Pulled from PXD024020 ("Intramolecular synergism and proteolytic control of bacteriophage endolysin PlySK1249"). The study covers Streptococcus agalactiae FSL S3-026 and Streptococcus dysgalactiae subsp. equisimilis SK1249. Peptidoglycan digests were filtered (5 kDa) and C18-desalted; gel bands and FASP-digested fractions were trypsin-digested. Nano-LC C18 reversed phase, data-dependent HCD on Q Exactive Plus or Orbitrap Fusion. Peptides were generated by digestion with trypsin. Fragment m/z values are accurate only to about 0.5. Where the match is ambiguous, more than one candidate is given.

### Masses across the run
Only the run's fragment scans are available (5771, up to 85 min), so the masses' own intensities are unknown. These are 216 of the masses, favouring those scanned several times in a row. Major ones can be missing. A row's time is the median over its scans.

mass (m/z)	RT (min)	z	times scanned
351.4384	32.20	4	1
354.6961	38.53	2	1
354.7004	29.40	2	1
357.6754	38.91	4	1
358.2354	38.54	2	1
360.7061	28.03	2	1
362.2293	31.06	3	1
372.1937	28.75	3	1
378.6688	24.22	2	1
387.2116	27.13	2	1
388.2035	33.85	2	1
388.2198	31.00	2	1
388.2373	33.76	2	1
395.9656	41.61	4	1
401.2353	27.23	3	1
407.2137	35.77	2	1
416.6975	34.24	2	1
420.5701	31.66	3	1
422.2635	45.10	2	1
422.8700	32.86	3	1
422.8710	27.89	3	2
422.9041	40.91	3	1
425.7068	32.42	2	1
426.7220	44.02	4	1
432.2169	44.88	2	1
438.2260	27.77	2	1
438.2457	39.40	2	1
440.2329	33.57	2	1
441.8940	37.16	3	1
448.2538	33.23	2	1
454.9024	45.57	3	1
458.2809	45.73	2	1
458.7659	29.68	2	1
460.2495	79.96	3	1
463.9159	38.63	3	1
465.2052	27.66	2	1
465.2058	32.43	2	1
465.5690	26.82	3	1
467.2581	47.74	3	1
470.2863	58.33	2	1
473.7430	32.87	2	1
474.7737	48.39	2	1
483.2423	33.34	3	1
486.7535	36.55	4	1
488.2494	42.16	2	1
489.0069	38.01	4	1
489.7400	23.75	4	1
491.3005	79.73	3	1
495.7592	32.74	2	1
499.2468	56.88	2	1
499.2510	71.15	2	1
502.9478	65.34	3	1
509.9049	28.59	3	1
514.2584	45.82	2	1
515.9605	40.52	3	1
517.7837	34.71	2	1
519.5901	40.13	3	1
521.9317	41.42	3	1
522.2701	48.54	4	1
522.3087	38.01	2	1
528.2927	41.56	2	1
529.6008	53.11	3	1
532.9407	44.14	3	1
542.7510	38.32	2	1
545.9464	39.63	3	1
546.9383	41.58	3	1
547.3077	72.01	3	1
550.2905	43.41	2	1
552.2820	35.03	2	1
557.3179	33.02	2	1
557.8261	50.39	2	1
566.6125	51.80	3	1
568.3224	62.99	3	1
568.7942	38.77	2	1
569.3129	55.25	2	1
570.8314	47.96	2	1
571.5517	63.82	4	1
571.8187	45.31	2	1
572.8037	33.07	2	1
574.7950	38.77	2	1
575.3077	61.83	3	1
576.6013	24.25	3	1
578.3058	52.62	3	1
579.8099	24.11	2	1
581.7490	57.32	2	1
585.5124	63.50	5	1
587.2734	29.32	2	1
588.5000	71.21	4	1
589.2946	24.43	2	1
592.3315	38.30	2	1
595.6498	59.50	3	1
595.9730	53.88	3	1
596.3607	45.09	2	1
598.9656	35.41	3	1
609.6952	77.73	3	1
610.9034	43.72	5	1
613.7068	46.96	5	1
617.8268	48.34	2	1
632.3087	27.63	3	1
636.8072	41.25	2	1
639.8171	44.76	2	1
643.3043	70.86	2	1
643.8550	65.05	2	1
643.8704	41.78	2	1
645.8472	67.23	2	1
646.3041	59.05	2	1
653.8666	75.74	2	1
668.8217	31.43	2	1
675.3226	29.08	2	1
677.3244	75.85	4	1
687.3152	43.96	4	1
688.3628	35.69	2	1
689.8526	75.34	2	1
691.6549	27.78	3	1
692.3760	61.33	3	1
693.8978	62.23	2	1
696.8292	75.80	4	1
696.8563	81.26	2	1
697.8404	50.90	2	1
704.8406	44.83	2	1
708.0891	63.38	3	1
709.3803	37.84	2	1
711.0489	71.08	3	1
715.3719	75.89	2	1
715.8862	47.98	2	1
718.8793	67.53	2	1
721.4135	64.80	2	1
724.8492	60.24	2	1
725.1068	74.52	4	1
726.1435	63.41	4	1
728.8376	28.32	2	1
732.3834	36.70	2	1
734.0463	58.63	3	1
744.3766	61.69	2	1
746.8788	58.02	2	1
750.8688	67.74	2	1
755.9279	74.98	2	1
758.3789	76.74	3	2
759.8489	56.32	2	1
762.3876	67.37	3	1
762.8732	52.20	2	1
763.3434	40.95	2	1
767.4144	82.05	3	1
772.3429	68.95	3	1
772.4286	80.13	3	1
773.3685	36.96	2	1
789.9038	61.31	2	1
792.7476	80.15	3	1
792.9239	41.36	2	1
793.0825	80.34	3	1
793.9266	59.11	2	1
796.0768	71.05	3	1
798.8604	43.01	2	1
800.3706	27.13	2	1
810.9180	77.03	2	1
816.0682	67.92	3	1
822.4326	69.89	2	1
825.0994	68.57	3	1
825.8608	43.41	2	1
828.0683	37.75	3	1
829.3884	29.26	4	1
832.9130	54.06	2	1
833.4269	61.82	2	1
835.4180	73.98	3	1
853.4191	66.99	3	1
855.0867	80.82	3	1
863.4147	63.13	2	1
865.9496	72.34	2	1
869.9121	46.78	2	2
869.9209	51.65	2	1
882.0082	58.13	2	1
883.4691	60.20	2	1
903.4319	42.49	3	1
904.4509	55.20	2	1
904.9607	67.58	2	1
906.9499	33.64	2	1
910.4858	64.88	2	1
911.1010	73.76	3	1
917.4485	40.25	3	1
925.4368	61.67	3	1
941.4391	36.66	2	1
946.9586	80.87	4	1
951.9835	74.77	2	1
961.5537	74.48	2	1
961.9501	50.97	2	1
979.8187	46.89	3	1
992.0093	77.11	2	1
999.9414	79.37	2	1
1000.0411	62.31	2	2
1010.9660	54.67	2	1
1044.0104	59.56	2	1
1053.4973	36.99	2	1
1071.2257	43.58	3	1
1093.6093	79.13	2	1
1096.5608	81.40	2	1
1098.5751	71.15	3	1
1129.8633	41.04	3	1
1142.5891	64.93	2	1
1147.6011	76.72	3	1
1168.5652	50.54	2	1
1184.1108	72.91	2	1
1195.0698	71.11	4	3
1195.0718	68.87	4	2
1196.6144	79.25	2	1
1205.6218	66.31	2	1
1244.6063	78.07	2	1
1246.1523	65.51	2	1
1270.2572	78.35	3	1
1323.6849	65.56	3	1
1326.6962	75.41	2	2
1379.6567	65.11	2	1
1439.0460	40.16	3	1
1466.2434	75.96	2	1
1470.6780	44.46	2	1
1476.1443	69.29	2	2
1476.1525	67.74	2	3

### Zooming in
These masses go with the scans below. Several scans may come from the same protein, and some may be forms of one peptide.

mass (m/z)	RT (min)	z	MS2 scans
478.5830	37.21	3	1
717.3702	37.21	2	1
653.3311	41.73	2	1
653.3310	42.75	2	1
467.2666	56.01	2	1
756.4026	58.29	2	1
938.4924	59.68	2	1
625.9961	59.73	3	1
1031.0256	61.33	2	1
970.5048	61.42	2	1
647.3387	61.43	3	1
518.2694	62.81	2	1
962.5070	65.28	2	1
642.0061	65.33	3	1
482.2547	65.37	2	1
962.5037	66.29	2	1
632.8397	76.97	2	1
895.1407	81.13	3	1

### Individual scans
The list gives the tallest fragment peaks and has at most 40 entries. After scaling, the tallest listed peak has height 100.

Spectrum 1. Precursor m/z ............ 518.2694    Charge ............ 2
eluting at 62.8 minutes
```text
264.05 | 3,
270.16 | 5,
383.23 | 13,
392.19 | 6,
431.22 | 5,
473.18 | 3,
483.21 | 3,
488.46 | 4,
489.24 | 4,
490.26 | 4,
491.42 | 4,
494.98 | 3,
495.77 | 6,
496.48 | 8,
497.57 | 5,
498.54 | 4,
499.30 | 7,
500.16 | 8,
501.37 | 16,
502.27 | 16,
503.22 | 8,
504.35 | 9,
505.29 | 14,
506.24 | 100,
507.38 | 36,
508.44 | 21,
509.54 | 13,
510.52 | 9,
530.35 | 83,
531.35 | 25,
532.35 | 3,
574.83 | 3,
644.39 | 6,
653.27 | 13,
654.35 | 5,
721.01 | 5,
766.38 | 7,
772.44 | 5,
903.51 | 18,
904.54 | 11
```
Ions assigned:
506.24: y4
530.35: b5
507.38: y4 isotope
531.35: b5 isotope
903.51: b8
653.27: y5
383.23: b4
904.54: b8 isotope
766.38: y6
392.19: y3
644.39: b6
654.35: y5 isotope
772.44: b7
270.16: b3
489.24: y4-NH3
264.05: y2
Ranked matches:
1. VVALFNQMN [0.99]
Protein: PBP2b (A0A1Q0XEF7)

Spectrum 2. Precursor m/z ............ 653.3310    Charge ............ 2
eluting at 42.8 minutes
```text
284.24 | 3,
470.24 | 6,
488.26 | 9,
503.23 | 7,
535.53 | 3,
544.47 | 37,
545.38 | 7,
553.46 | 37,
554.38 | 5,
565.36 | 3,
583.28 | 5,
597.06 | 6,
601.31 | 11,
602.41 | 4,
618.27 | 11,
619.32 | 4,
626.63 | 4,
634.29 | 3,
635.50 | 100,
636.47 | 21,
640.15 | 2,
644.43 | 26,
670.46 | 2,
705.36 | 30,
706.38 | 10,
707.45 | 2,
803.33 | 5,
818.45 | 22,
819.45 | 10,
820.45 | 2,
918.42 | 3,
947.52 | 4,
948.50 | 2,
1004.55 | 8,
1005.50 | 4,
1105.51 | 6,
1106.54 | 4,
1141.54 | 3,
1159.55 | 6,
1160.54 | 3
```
Ions assigned:
544.47: y10-H2O++
553.46: y10++
705.36: y6
644.43: precursor-H2O++
818.45: y7
601.31: b6
618.27: y5
706.38: y6 isotope
819.45: y7 isotope
488.26: b5
1004.55: y9
503.23: y4
470.24: b5-H2O
1105.51: y10
1159.55: b11
803.33: b8
583.28: b6-H2O
1106.54: y10 isotope
1005.50: y9 isotope
947.52: y8
619.32: y5 isotope
602.41: b6 isotope
284.24: b3-H2O
1160.54: b11 isotope
1141.54: b11-H2O
918.42: b9
948.50: y8 isotope
670.46: b7-H2O
Ranked matches:
1. LSTGELSDDQIK [0.99]
Protein: PBP2b (A0A1Q0XEF7)

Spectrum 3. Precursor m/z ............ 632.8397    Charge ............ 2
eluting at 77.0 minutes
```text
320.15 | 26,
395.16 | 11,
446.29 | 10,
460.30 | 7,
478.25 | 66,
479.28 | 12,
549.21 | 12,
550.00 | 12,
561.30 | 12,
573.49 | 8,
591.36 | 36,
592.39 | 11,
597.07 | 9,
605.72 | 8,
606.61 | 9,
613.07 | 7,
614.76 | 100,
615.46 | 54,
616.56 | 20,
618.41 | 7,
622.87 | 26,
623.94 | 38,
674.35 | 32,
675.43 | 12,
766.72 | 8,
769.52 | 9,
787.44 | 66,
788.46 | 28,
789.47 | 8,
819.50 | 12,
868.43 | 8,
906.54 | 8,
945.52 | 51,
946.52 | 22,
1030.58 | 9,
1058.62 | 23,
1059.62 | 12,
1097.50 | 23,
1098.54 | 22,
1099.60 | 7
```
Ions assigned:
478.25: y5
787.44: b8
945.52: b10
623.94: precursor-H2O++
591.36: y6
674.35: b7
788.46: b8 isotope
320.15: y3
1058.62: b11
946.52: b10 isotope
675.43: b7 isotope
819.50: y8
1059.62: b11 isotope
561.30: b6
479.28: y5 isotope
592.39: y6 isotope
446.29: b5
1030.58: a11
769.52: b8-H2O
906.54: y9
460.30: y5-H2O
Ranked matches:
1. GTSLSDILGTIST [0.99]
Protein: PBP2b (A0A1Q0XEF7)

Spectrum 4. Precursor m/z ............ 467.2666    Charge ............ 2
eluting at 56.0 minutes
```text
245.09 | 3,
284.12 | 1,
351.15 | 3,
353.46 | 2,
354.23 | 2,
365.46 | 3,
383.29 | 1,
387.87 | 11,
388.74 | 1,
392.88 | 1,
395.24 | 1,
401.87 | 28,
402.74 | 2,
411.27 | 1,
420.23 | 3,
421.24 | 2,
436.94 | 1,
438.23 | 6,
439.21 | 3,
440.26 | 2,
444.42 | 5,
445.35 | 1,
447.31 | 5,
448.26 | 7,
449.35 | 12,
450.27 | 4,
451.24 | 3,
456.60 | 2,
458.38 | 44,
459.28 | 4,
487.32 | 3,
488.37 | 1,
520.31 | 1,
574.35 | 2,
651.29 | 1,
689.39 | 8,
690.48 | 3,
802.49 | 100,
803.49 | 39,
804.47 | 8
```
Ions assigned:
802.49: b8
458.38: precursor-H2O++
803.49: b8 isotope
401.87: b8++
689.39: b7
447.31: y4
487.32: b5
690.48: b7 isotope
245.09: y2
574.35: b6
488.37: b5 isotope
Ranked matches:
1. KGTSLSDIL [0.90]
Protein: PBP2b (A0A1Q0XEF7)

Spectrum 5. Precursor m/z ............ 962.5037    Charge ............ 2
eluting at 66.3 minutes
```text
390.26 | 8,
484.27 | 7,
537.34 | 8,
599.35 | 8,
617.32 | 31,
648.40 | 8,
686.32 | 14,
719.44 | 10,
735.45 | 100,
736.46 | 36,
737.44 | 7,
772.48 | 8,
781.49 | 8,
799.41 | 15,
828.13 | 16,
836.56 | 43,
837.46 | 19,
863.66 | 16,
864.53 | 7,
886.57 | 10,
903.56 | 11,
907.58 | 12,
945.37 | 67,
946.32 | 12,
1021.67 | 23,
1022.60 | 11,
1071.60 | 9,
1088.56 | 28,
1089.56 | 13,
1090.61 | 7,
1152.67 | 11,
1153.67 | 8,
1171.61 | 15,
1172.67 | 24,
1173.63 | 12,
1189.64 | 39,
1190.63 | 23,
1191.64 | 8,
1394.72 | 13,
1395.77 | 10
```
Compared with scan 1, this peptide measures about 888.47 Da heavier. The peaks in common include that scan's b7 and b8. Moved by the same mass: scan 1's y2 to 1152.67 (y11 here), y4 to 1394.72 (y13 here).
Ions assigned:
735.45: y7
836.56: y8
1189.64: b11
736.46: y7 isotope
1088.56: b10
1172.67: b11-NH3
1021.67: y10
1190.63: b11 isotope
837.46: y8 isotope
828.13: y15++
863.66: y16++
1171.61: b11-H2O
1089.56: b10 isotope
1394.72: y13
1173.63: b11-NH3 isotope
907.58: y9
1152.67: y11
1022.60: y10 isotope
903.56: b8
1395.77: y13 isotope
886.57: b8-NH3
1071.60: b10-NH3
772.48: b7
1153.67: y11 isotope
537.34: y5
390.26: y4
Ranked matches:
1. VVALFNQMNATPTFGSVK [0.99]
Protein: PBP2b (A0A1Q0XEF7)

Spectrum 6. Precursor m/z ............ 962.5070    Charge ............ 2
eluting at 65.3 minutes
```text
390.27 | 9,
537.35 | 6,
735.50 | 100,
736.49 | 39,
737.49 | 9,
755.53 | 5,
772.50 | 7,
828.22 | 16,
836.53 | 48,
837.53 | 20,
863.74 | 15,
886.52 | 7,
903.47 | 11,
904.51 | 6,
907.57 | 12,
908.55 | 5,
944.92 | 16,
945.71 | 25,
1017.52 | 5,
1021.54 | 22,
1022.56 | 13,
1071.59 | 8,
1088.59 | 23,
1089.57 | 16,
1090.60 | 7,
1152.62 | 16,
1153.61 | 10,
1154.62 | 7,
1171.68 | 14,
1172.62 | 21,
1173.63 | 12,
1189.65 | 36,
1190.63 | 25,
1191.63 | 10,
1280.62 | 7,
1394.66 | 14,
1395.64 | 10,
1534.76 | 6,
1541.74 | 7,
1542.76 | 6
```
The same precursor as scan 5. Shared peaks include scan 5's y7, y8, y9, y10, y11, y13, y15++ and y16++.
Ions assigned:
735.50: y7
836.53: y8
736.49: y7 isotope
1189.65: b11
1190.63: b11 isotope
1088.59: b10
1021.54: y10
1172.62: b11-NH3
837.53: y8 isotope
1089.57: b10 isotope
1152.62: y11
828.22: y15++
863.74: y16++
1394.66: y13
1171.68: b11-H2O
1022.56: y10 isotope
1173.63: b11-NH3 isotope
907.57: y9
903.47: b8
1153.61: y11 isotope
1395.64: y13 isotope
390.27: y4
1071.59: b10-NH3
1280.62: y12
1541.74: y14
772.50: b7
886.52: b8-NH3
1534.76: b14
904.51: b8 isotope
537.35: y5
1542.76: y14 isotope
1017.52: b9
908.55: y9 isotope
755.53: b7-NH3
Ranked matches:
1. VVALFNQMNATPTFGSVK [0.99]
Protein: PBP2b (A0A1Q0XEF7)

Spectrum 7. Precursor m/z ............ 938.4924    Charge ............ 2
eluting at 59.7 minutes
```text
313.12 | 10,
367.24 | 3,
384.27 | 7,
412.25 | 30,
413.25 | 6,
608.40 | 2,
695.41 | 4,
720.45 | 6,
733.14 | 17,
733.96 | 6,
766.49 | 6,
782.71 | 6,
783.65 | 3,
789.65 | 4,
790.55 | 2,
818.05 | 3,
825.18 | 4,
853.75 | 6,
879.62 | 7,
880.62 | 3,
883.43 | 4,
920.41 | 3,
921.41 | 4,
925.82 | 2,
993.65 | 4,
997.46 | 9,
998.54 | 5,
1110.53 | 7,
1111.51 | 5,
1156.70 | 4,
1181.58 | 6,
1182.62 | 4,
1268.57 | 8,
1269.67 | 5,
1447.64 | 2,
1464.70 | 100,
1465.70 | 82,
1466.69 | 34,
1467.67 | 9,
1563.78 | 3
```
Ions assigned:
1464.70: y13
1465.70: y13 isotope
412.25: b5
733.14: y13++
313.12: b4
997.46: y8
1268.57: y11
384.27: a5
1110.53: y9
879.62: b10
1181.58: y10
413.25: b5 isotope
766.49: b9
720.45: y6
1269.67: y11 isotope
998.54: y8 isotope
1111.51: y9 isotope
1156.70: b12
993.65: b11
883.43: y7
695.41: b8
1182.62: y10 isotope
818.05: y15++
1563.78: y14
880.62: b10 isotope
1447.64: y13-NH3
608.40: b7
Ranked matches:
1. AVAAVPVSAINYSEDELK [0.99]
Protein: PBP2b (A0A1Q0XEF7)

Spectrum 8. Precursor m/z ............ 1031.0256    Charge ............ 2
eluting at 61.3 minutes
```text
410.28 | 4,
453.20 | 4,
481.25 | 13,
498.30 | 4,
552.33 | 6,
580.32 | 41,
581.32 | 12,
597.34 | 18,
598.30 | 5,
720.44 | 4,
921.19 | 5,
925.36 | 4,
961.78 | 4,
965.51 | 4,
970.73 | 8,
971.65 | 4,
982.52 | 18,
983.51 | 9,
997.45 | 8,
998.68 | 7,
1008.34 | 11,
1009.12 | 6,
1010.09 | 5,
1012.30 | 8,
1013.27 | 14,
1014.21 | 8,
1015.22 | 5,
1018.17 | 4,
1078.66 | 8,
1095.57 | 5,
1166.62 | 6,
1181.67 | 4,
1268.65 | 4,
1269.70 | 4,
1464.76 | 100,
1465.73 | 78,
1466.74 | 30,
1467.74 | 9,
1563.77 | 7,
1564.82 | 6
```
Against scan 7, the neutral mass is about 185.07 Da heavier. The peaks in common include scan 7's y6, y8, y10, y11, y13 and y14. Shifted by that mass: scan 7's b4 to 498.30 (b6 here), b5 to 597.34 (b7 here).
Ions assigned:
1464.76: y13
1465.73: y13 isotope
580.32: b7-NH3
597.34: b7
481.25: b6-NH3
581.32: b7-NH3 isotope
997.45: y8
1563.77: y14
1564.82: y14 isotope
598.30: b7 isotope
410.28: b5-NH3
1268.65: y11
720.44: y6
498.30: b6
1181.67: y10
Ranked matches:
1. ANAVAAVPVSAINYSEDELK [0.90]
Protein: PBP2b (A0A1Q0XEF7)

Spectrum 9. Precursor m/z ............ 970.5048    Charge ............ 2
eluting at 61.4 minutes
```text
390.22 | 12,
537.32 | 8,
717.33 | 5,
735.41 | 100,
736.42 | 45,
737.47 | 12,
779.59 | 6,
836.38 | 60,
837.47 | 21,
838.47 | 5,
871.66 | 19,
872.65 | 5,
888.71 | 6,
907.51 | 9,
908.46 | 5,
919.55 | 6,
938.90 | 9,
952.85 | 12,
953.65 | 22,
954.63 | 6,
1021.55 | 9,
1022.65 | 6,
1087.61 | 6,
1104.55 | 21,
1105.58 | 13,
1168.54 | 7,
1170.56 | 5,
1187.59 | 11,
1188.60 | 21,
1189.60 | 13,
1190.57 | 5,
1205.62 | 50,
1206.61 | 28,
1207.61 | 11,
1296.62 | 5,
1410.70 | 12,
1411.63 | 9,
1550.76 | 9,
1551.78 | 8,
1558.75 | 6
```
Compared with scan 6, the neutral mass is about 16.00 Da heavier. Shared peaks include that scan's y4, y5, y7, y8, y9 and y10. Moved by the same mass: scan 6's b8 to 919.55, b10 to 1104.55, b11 to 1205.62, b14 to 1550.76, y11 to 1168.54.
Ions assigned:
735.41: y7
836.38: y8
1205.62: b11
736.42: y7 isotope
1206.61: b11 isotope
1188.60: b11-NH3
1104.55: b10
837.47: y8 isotope
871.66: y16++
1189.60: b11-NH3 isotope
1105.58: b10 isotope
390.22: y4
1410.70: y13
1187.59: b11-H2O
1021.55: y10
1411.63: y13 isotope
907.51: y9
1550.76: b14
1551.78: b14 isotope
537.32: y5
1168.54: y11
779.59: y14++
1087.61: b10-NH3
919.55: b8
1022.65: y10 isotope
1296.62: y12
908.46: y9 isotope
717.33: y7-H2O
Ranked matches:
1. VVALFNQM(+15.99)NATPTFGSVK [0.99]
Protein: PBP2b (A0A1Q0XEF7)

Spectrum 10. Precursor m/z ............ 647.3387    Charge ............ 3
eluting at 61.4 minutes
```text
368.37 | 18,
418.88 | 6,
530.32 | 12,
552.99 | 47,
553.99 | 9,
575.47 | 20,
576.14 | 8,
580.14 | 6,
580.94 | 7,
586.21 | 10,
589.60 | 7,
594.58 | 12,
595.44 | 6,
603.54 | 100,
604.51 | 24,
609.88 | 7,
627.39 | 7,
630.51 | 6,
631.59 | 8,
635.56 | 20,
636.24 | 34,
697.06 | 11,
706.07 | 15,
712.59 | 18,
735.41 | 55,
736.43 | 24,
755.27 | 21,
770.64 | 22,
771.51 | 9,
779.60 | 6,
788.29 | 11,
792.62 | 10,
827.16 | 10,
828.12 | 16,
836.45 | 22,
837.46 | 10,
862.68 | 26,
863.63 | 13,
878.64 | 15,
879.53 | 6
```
The same neutral mass as scan 9, at another charge and at about the same time. Shared peaks include scan 9's y7, y8 and y14++.
Ions assigned:
603.54: b11++
735.41: y7
552.99: b10++
736.43: y7 isotope
836.45: y8
368.37: y7++
706.07: y13++
530.32: b5
837.46: y8 isotope
627.39: b6-NH3
418.88: y8++
779.60: y14++
Ranked matches:
1. VVALFNQM(+15.99)NATPTFGSVK [0.60]
Protein: PBP2b (A0A1Q0XEF7), if the peptide is right

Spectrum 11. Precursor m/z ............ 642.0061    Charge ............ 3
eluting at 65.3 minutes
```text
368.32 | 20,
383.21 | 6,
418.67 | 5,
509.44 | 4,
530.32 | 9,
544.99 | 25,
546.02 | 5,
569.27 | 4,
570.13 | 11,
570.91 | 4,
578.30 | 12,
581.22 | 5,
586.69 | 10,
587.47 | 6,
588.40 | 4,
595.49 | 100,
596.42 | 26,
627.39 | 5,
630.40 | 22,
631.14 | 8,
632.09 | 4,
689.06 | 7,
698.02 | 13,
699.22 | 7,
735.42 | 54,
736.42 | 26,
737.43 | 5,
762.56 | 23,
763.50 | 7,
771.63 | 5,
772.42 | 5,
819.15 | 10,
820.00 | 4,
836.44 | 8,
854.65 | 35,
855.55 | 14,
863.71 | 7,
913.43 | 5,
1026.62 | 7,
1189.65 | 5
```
Same neutral mass as scan 6, at another charge and at about the same time. The peaks in common include that scan's b11, y7, y8 and y16++.
Ions assigned:
595.49: b11++
735.42: y7
854.65: y16-H2O++
736.42: y7 isotope
544.99: b10++
762.56: y14-H2O++
368.32: y7++
698.02: y13++
586.69: b11-H2O++ or b11-NH3++
530.32: b5
836.44: y8
863.71: y16++
383.21: b4
771.63: y14++
418.67: y8++
1189.65: b11
627.39: b6-NH3
509.44: b9++
Ranked matches:
1. VVALFNQMNATPTFGSVK [0.90]
Protein: PBP2b (A0A1Q0XEF7)

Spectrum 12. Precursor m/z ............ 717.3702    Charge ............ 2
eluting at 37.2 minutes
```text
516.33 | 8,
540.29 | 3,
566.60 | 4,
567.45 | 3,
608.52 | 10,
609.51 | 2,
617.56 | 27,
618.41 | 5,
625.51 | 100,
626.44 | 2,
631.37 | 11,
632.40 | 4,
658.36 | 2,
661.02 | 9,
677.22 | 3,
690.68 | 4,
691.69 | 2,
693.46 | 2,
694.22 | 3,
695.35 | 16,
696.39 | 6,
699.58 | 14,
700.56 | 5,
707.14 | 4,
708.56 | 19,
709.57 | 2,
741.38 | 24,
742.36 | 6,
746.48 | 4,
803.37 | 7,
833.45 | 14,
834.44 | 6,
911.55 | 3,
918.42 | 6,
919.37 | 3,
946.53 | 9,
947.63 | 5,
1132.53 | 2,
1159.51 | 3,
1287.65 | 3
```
Relative to scan 2, this peptide measures about 128.08 Da heavier. Recurring here: that scan's b8, b9 and b11. Moved by the same mass: that scan's y4 to 631.37 (y5 here), y5 to 746.48 (y6 here), y6 to 833.45 (y7 here), y7 to 946.53 (y8 here), y9 to 1132.53 (y10 here).
Ions assigned:
617.56: y11++
708.56: precursor-H2O++
833.45: y7
631.37: y5
608.52: y11-H2O++
661.02: y12++
946.53: y8
516.33: y4
803.37: b8
918.42: b9
834.44: y7 isotope
947.63: y8 isotope
746.48: y6
632.40: y5 isotope
1287.65: b12
1159.51: b11
919.37: b9 isotope
1132.53: y10
Ranked matches:
1. LSTGELSDDQIKK [0.90]
Protein: PBP2b (A0A1Q0XEF7)

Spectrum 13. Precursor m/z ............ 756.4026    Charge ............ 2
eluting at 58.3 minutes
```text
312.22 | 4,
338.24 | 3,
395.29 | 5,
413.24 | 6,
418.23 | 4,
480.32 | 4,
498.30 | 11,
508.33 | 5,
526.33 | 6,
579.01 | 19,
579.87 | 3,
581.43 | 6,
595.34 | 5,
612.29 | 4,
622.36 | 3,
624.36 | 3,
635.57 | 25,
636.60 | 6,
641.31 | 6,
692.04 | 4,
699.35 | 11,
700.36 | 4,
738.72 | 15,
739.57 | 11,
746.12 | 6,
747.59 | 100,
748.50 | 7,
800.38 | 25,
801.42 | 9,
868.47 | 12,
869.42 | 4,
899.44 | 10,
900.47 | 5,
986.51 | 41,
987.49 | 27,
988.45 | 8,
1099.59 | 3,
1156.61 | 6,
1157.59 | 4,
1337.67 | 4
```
Ions assigned:
747.59: precursor-H2O++
986.51: y8
987.49: y8 isotope
635.57: y11++
800.38: y6
579.01: y10++
498.30: y3
699.35: y5
899.44: y7
801.42: y6 isotope
1156.61: y10
526.33: b5
413.24: b4
900.47: b9
508.33: b5-H2O
395.29: b4-H2O
1337.67: b12
612.29: y4
700.36: y5 isotope
692.04: y12++
1157.59: y10 isotope
312.22: y2
480.32: y3-H2O
1099.59: y9
338.24: b3-H2O
Ranked matches:
1. ELLGISVTSNWHR [0.99]
Protein: PBP2b (A0A1Q0XEF7)

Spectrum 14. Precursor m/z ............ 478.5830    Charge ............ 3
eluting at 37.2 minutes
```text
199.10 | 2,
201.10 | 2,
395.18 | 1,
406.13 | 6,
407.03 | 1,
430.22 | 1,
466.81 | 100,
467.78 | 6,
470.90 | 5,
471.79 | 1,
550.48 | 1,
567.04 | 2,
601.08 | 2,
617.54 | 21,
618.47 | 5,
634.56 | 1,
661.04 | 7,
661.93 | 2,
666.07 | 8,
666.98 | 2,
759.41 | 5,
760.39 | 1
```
Ions assigned:
617.54: y11++
661.04: y12++
201.10: b2
Ranked matches:
1. LSTGELSDDQIKK [0.90]
Protein: PBP2b (A0A1Q0XEF7)

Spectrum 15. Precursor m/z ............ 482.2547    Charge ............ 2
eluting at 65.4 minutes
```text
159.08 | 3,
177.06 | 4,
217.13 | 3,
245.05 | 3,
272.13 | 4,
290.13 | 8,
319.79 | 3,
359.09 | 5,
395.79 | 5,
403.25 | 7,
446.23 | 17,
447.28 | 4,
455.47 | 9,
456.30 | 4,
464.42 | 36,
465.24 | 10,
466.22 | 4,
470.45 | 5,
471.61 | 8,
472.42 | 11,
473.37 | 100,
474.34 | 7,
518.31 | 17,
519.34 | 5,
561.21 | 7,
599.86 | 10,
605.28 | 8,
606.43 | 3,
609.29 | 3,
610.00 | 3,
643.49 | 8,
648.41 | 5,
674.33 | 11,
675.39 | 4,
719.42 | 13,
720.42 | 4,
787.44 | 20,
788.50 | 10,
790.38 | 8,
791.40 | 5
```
Relative to scan 3, this peptide measures about 301.17 Da lighter. Shared peaks include that scan's b5, b6, b7 and b8. Shifted by that mass: scan 3's y5 to 177.06 (y2 here), y6 to 290.13 (y3 here), y8 to 518.31 (y5 here), y9 to 605.28 (y6 here).
Ions assigned:
473.37: precursor-H2O++
787.44: b8
446.23: b5
518.31: y5
674.33: b7
788.50: b8 isotope
605.28: y6
290.13: y3
561.21: b6
403.25: y4
359.09: b4
519.34: y5 isotope
177.06: y2
447.28: b5 isotope
675.39: b7 isotope
272.13: y3-H2O
606.43: y6 isotope
Ranked matches:
1. GTSLSDILGT [0.99]
Protein: PBP2b (A0A1Q0XEF7)

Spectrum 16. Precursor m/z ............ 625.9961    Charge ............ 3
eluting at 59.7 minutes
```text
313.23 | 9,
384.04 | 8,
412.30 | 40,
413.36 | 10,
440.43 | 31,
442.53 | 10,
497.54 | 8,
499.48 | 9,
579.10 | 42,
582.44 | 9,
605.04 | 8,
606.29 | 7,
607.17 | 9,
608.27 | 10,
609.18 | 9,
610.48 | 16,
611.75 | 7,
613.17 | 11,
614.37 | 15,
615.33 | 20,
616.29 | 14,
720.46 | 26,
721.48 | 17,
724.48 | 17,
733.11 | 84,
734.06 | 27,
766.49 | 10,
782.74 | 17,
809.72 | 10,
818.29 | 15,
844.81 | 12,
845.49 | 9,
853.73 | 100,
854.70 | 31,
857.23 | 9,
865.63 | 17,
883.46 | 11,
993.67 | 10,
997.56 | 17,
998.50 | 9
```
Same neutral mass as scan 7, in a different charge state and at about the same time. Shared peaks include that scan's b5, b9, b11, y6, y7, y8, y13++ and y15++.
Ions assigned:
853.73: y16++
733.11: y13++
579.10: b12++
412.30: b5
440.43: b10++
720.46: y6
615.33: y5-H2O
997.56: y8
782.74: y14++
865.63: b17++
818.29: y15++
883.46: y7
766.49: b9
993.67: b11
413.36: b5 isotope
499.48: y8++
313.23: b4
582.44: y10-H2O++
998.50: y8 isotope
497.54: b11++
384.04: b9++
Ranked matches:
1. AVAAVPVSAINYSEDELK [0.99]
Protein: PBP2b (A0A1Q0XEF7)

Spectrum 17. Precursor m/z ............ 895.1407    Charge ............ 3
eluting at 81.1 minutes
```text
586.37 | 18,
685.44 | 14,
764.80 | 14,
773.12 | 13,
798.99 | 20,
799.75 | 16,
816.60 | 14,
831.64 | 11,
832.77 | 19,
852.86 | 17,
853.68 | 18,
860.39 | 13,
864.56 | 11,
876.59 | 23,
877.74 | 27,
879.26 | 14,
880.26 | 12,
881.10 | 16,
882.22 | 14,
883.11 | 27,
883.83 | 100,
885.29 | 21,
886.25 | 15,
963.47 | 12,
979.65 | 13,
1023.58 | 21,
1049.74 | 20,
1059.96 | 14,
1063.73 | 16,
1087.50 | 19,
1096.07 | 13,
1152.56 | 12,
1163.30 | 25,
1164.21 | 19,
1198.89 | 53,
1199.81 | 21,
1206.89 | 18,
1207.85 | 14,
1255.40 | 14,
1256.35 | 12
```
Ions assigned:
1198.89: b23++
1163.30: b22++
1023.58: b11
1206.89: y22++
586.37: y5
852.86: b17++
685.44: y6
816.60: y7
1255.40: b24++
979.65: y8
1152.56: b12
Ranked matches:
1. GLTPISAAQALEYSSNTYMVQVALR [0.90]
Protein: PBP2b (A0A1Q0XEF7)

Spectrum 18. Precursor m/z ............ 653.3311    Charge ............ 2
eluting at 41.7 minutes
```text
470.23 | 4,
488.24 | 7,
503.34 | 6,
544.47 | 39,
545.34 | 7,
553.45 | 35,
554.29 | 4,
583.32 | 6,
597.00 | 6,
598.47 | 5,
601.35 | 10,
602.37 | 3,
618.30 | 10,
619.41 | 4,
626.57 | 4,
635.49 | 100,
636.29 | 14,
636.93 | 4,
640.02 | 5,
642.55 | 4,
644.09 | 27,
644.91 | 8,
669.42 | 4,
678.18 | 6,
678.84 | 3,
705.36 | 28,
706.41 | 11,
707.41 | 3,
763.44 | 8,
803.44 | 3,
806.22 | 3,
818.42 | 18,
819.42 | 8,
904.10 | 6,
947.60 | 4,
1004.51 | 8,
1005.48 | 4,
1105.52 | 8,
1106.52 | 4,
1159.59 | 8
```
Same precursor as scan 2. The peaks in common include scan 2's y4, y5, y6, y7, y8, y9, y10 and y10++.
Ions assigned:
544.47: y10-H2O++
553.45: y10++
705.36: y6
644.09: precursor-H2O++
818.42: y7
706.41: y6 isotope
601.35: b6
618.30: y5
1105.52: y10
1004.51: y9
819.42: y7 isotope
1159.59: b11
488.24: b5
503.34: y4
583.32: b6-H2O
597.00: y11++
470.23: b5-H2O
947.60: y8
619.41: y5 isotope
1005.48: y9 isotope
1106.52: y10 isotope
602.37: b6 isotope
803.44: b8
Ranked matches:
1. LSTGELSDDQIK [0.99]
Protein: PBP2b (A0A1Q0XEF7)

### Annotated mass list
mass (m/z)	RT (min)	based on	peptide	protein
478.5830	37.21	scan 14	LSTGELSDDQIKK	PBP2b (A0A1Q0XEF7)
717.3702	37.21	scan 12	LSTGELSDDQIKK	PBP2b (A0A1Q0XEF7)
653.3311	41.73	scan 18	LSTGELSDDQIK	PBP2b (A0A1Q0XEF7)
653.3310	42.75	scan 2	LSTGELSDDQIK	PBP2b (A0A1Q0XEF7)
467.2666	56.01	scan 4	KGTSLSDIL	PBP2b (A0A1Q0XEF7)
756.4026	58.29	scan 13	ELLGISVTSNWHR	PBP2b (A0A1Q0XEF7)
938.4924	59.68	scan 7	AVAAVPVSAINYSEDELK	PBP2b (A0A1Q0XEF7)
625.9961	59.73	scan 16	AVAAVPVSAINYSEDELK	PBP2b (A0A1Q0XEF7)
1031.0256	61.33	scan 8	ANAVAAVPVSAINYSEDELK	PBP2b (A0A1Q0XEF7)
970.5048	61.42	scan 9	VVALFNQM(+15.99)NATPTFGSVK	PBP2b (A0A1Q0XEF7)
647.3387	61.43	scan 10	VVALFNQM(+15.99)NATPTFGSVK (uncertain)	PBP2b (A0A1Q0XEF7), if the peptide is right
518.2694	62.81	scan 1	VVALFNQMN	PBP2b (A0A1Q0XEF7)
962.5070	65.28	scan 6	VVALFNQMNATPTFGSVK	PBP2b (A0A1Q0XEF7)
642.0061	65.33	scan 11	VVALFNQMNATPTFGSVK	PBP2b (A0A1Q0XEF7)
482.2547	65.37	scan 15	GTSLSDILGT	PBP2b (A0A1Q0XEF7)
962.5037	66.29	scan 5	VVALFNQMNATPTFGSVK	PBP2b (A0A1Q0XEF7)
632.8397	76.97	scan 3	GTSLSDILGTIST	PBP2b (A0A1Q0XEF7)
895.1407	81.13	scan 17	GLTPISAAQALEYSSNTYMVQVALR	PBP2b (A0A1Q0XEF7)

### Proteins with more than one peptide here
- Scans 1, 2, 3, 4, 5, 6, 7, 8, 9, 11, 12, 13, 14, 15, 16, 17 and 18: 11 peptides of PBP2b (A0A1Q0XEF7). These scans cover residues 164-214, 221-233, 236-249 and 431-455 of its 681 residues. Scan 10 may belong here too.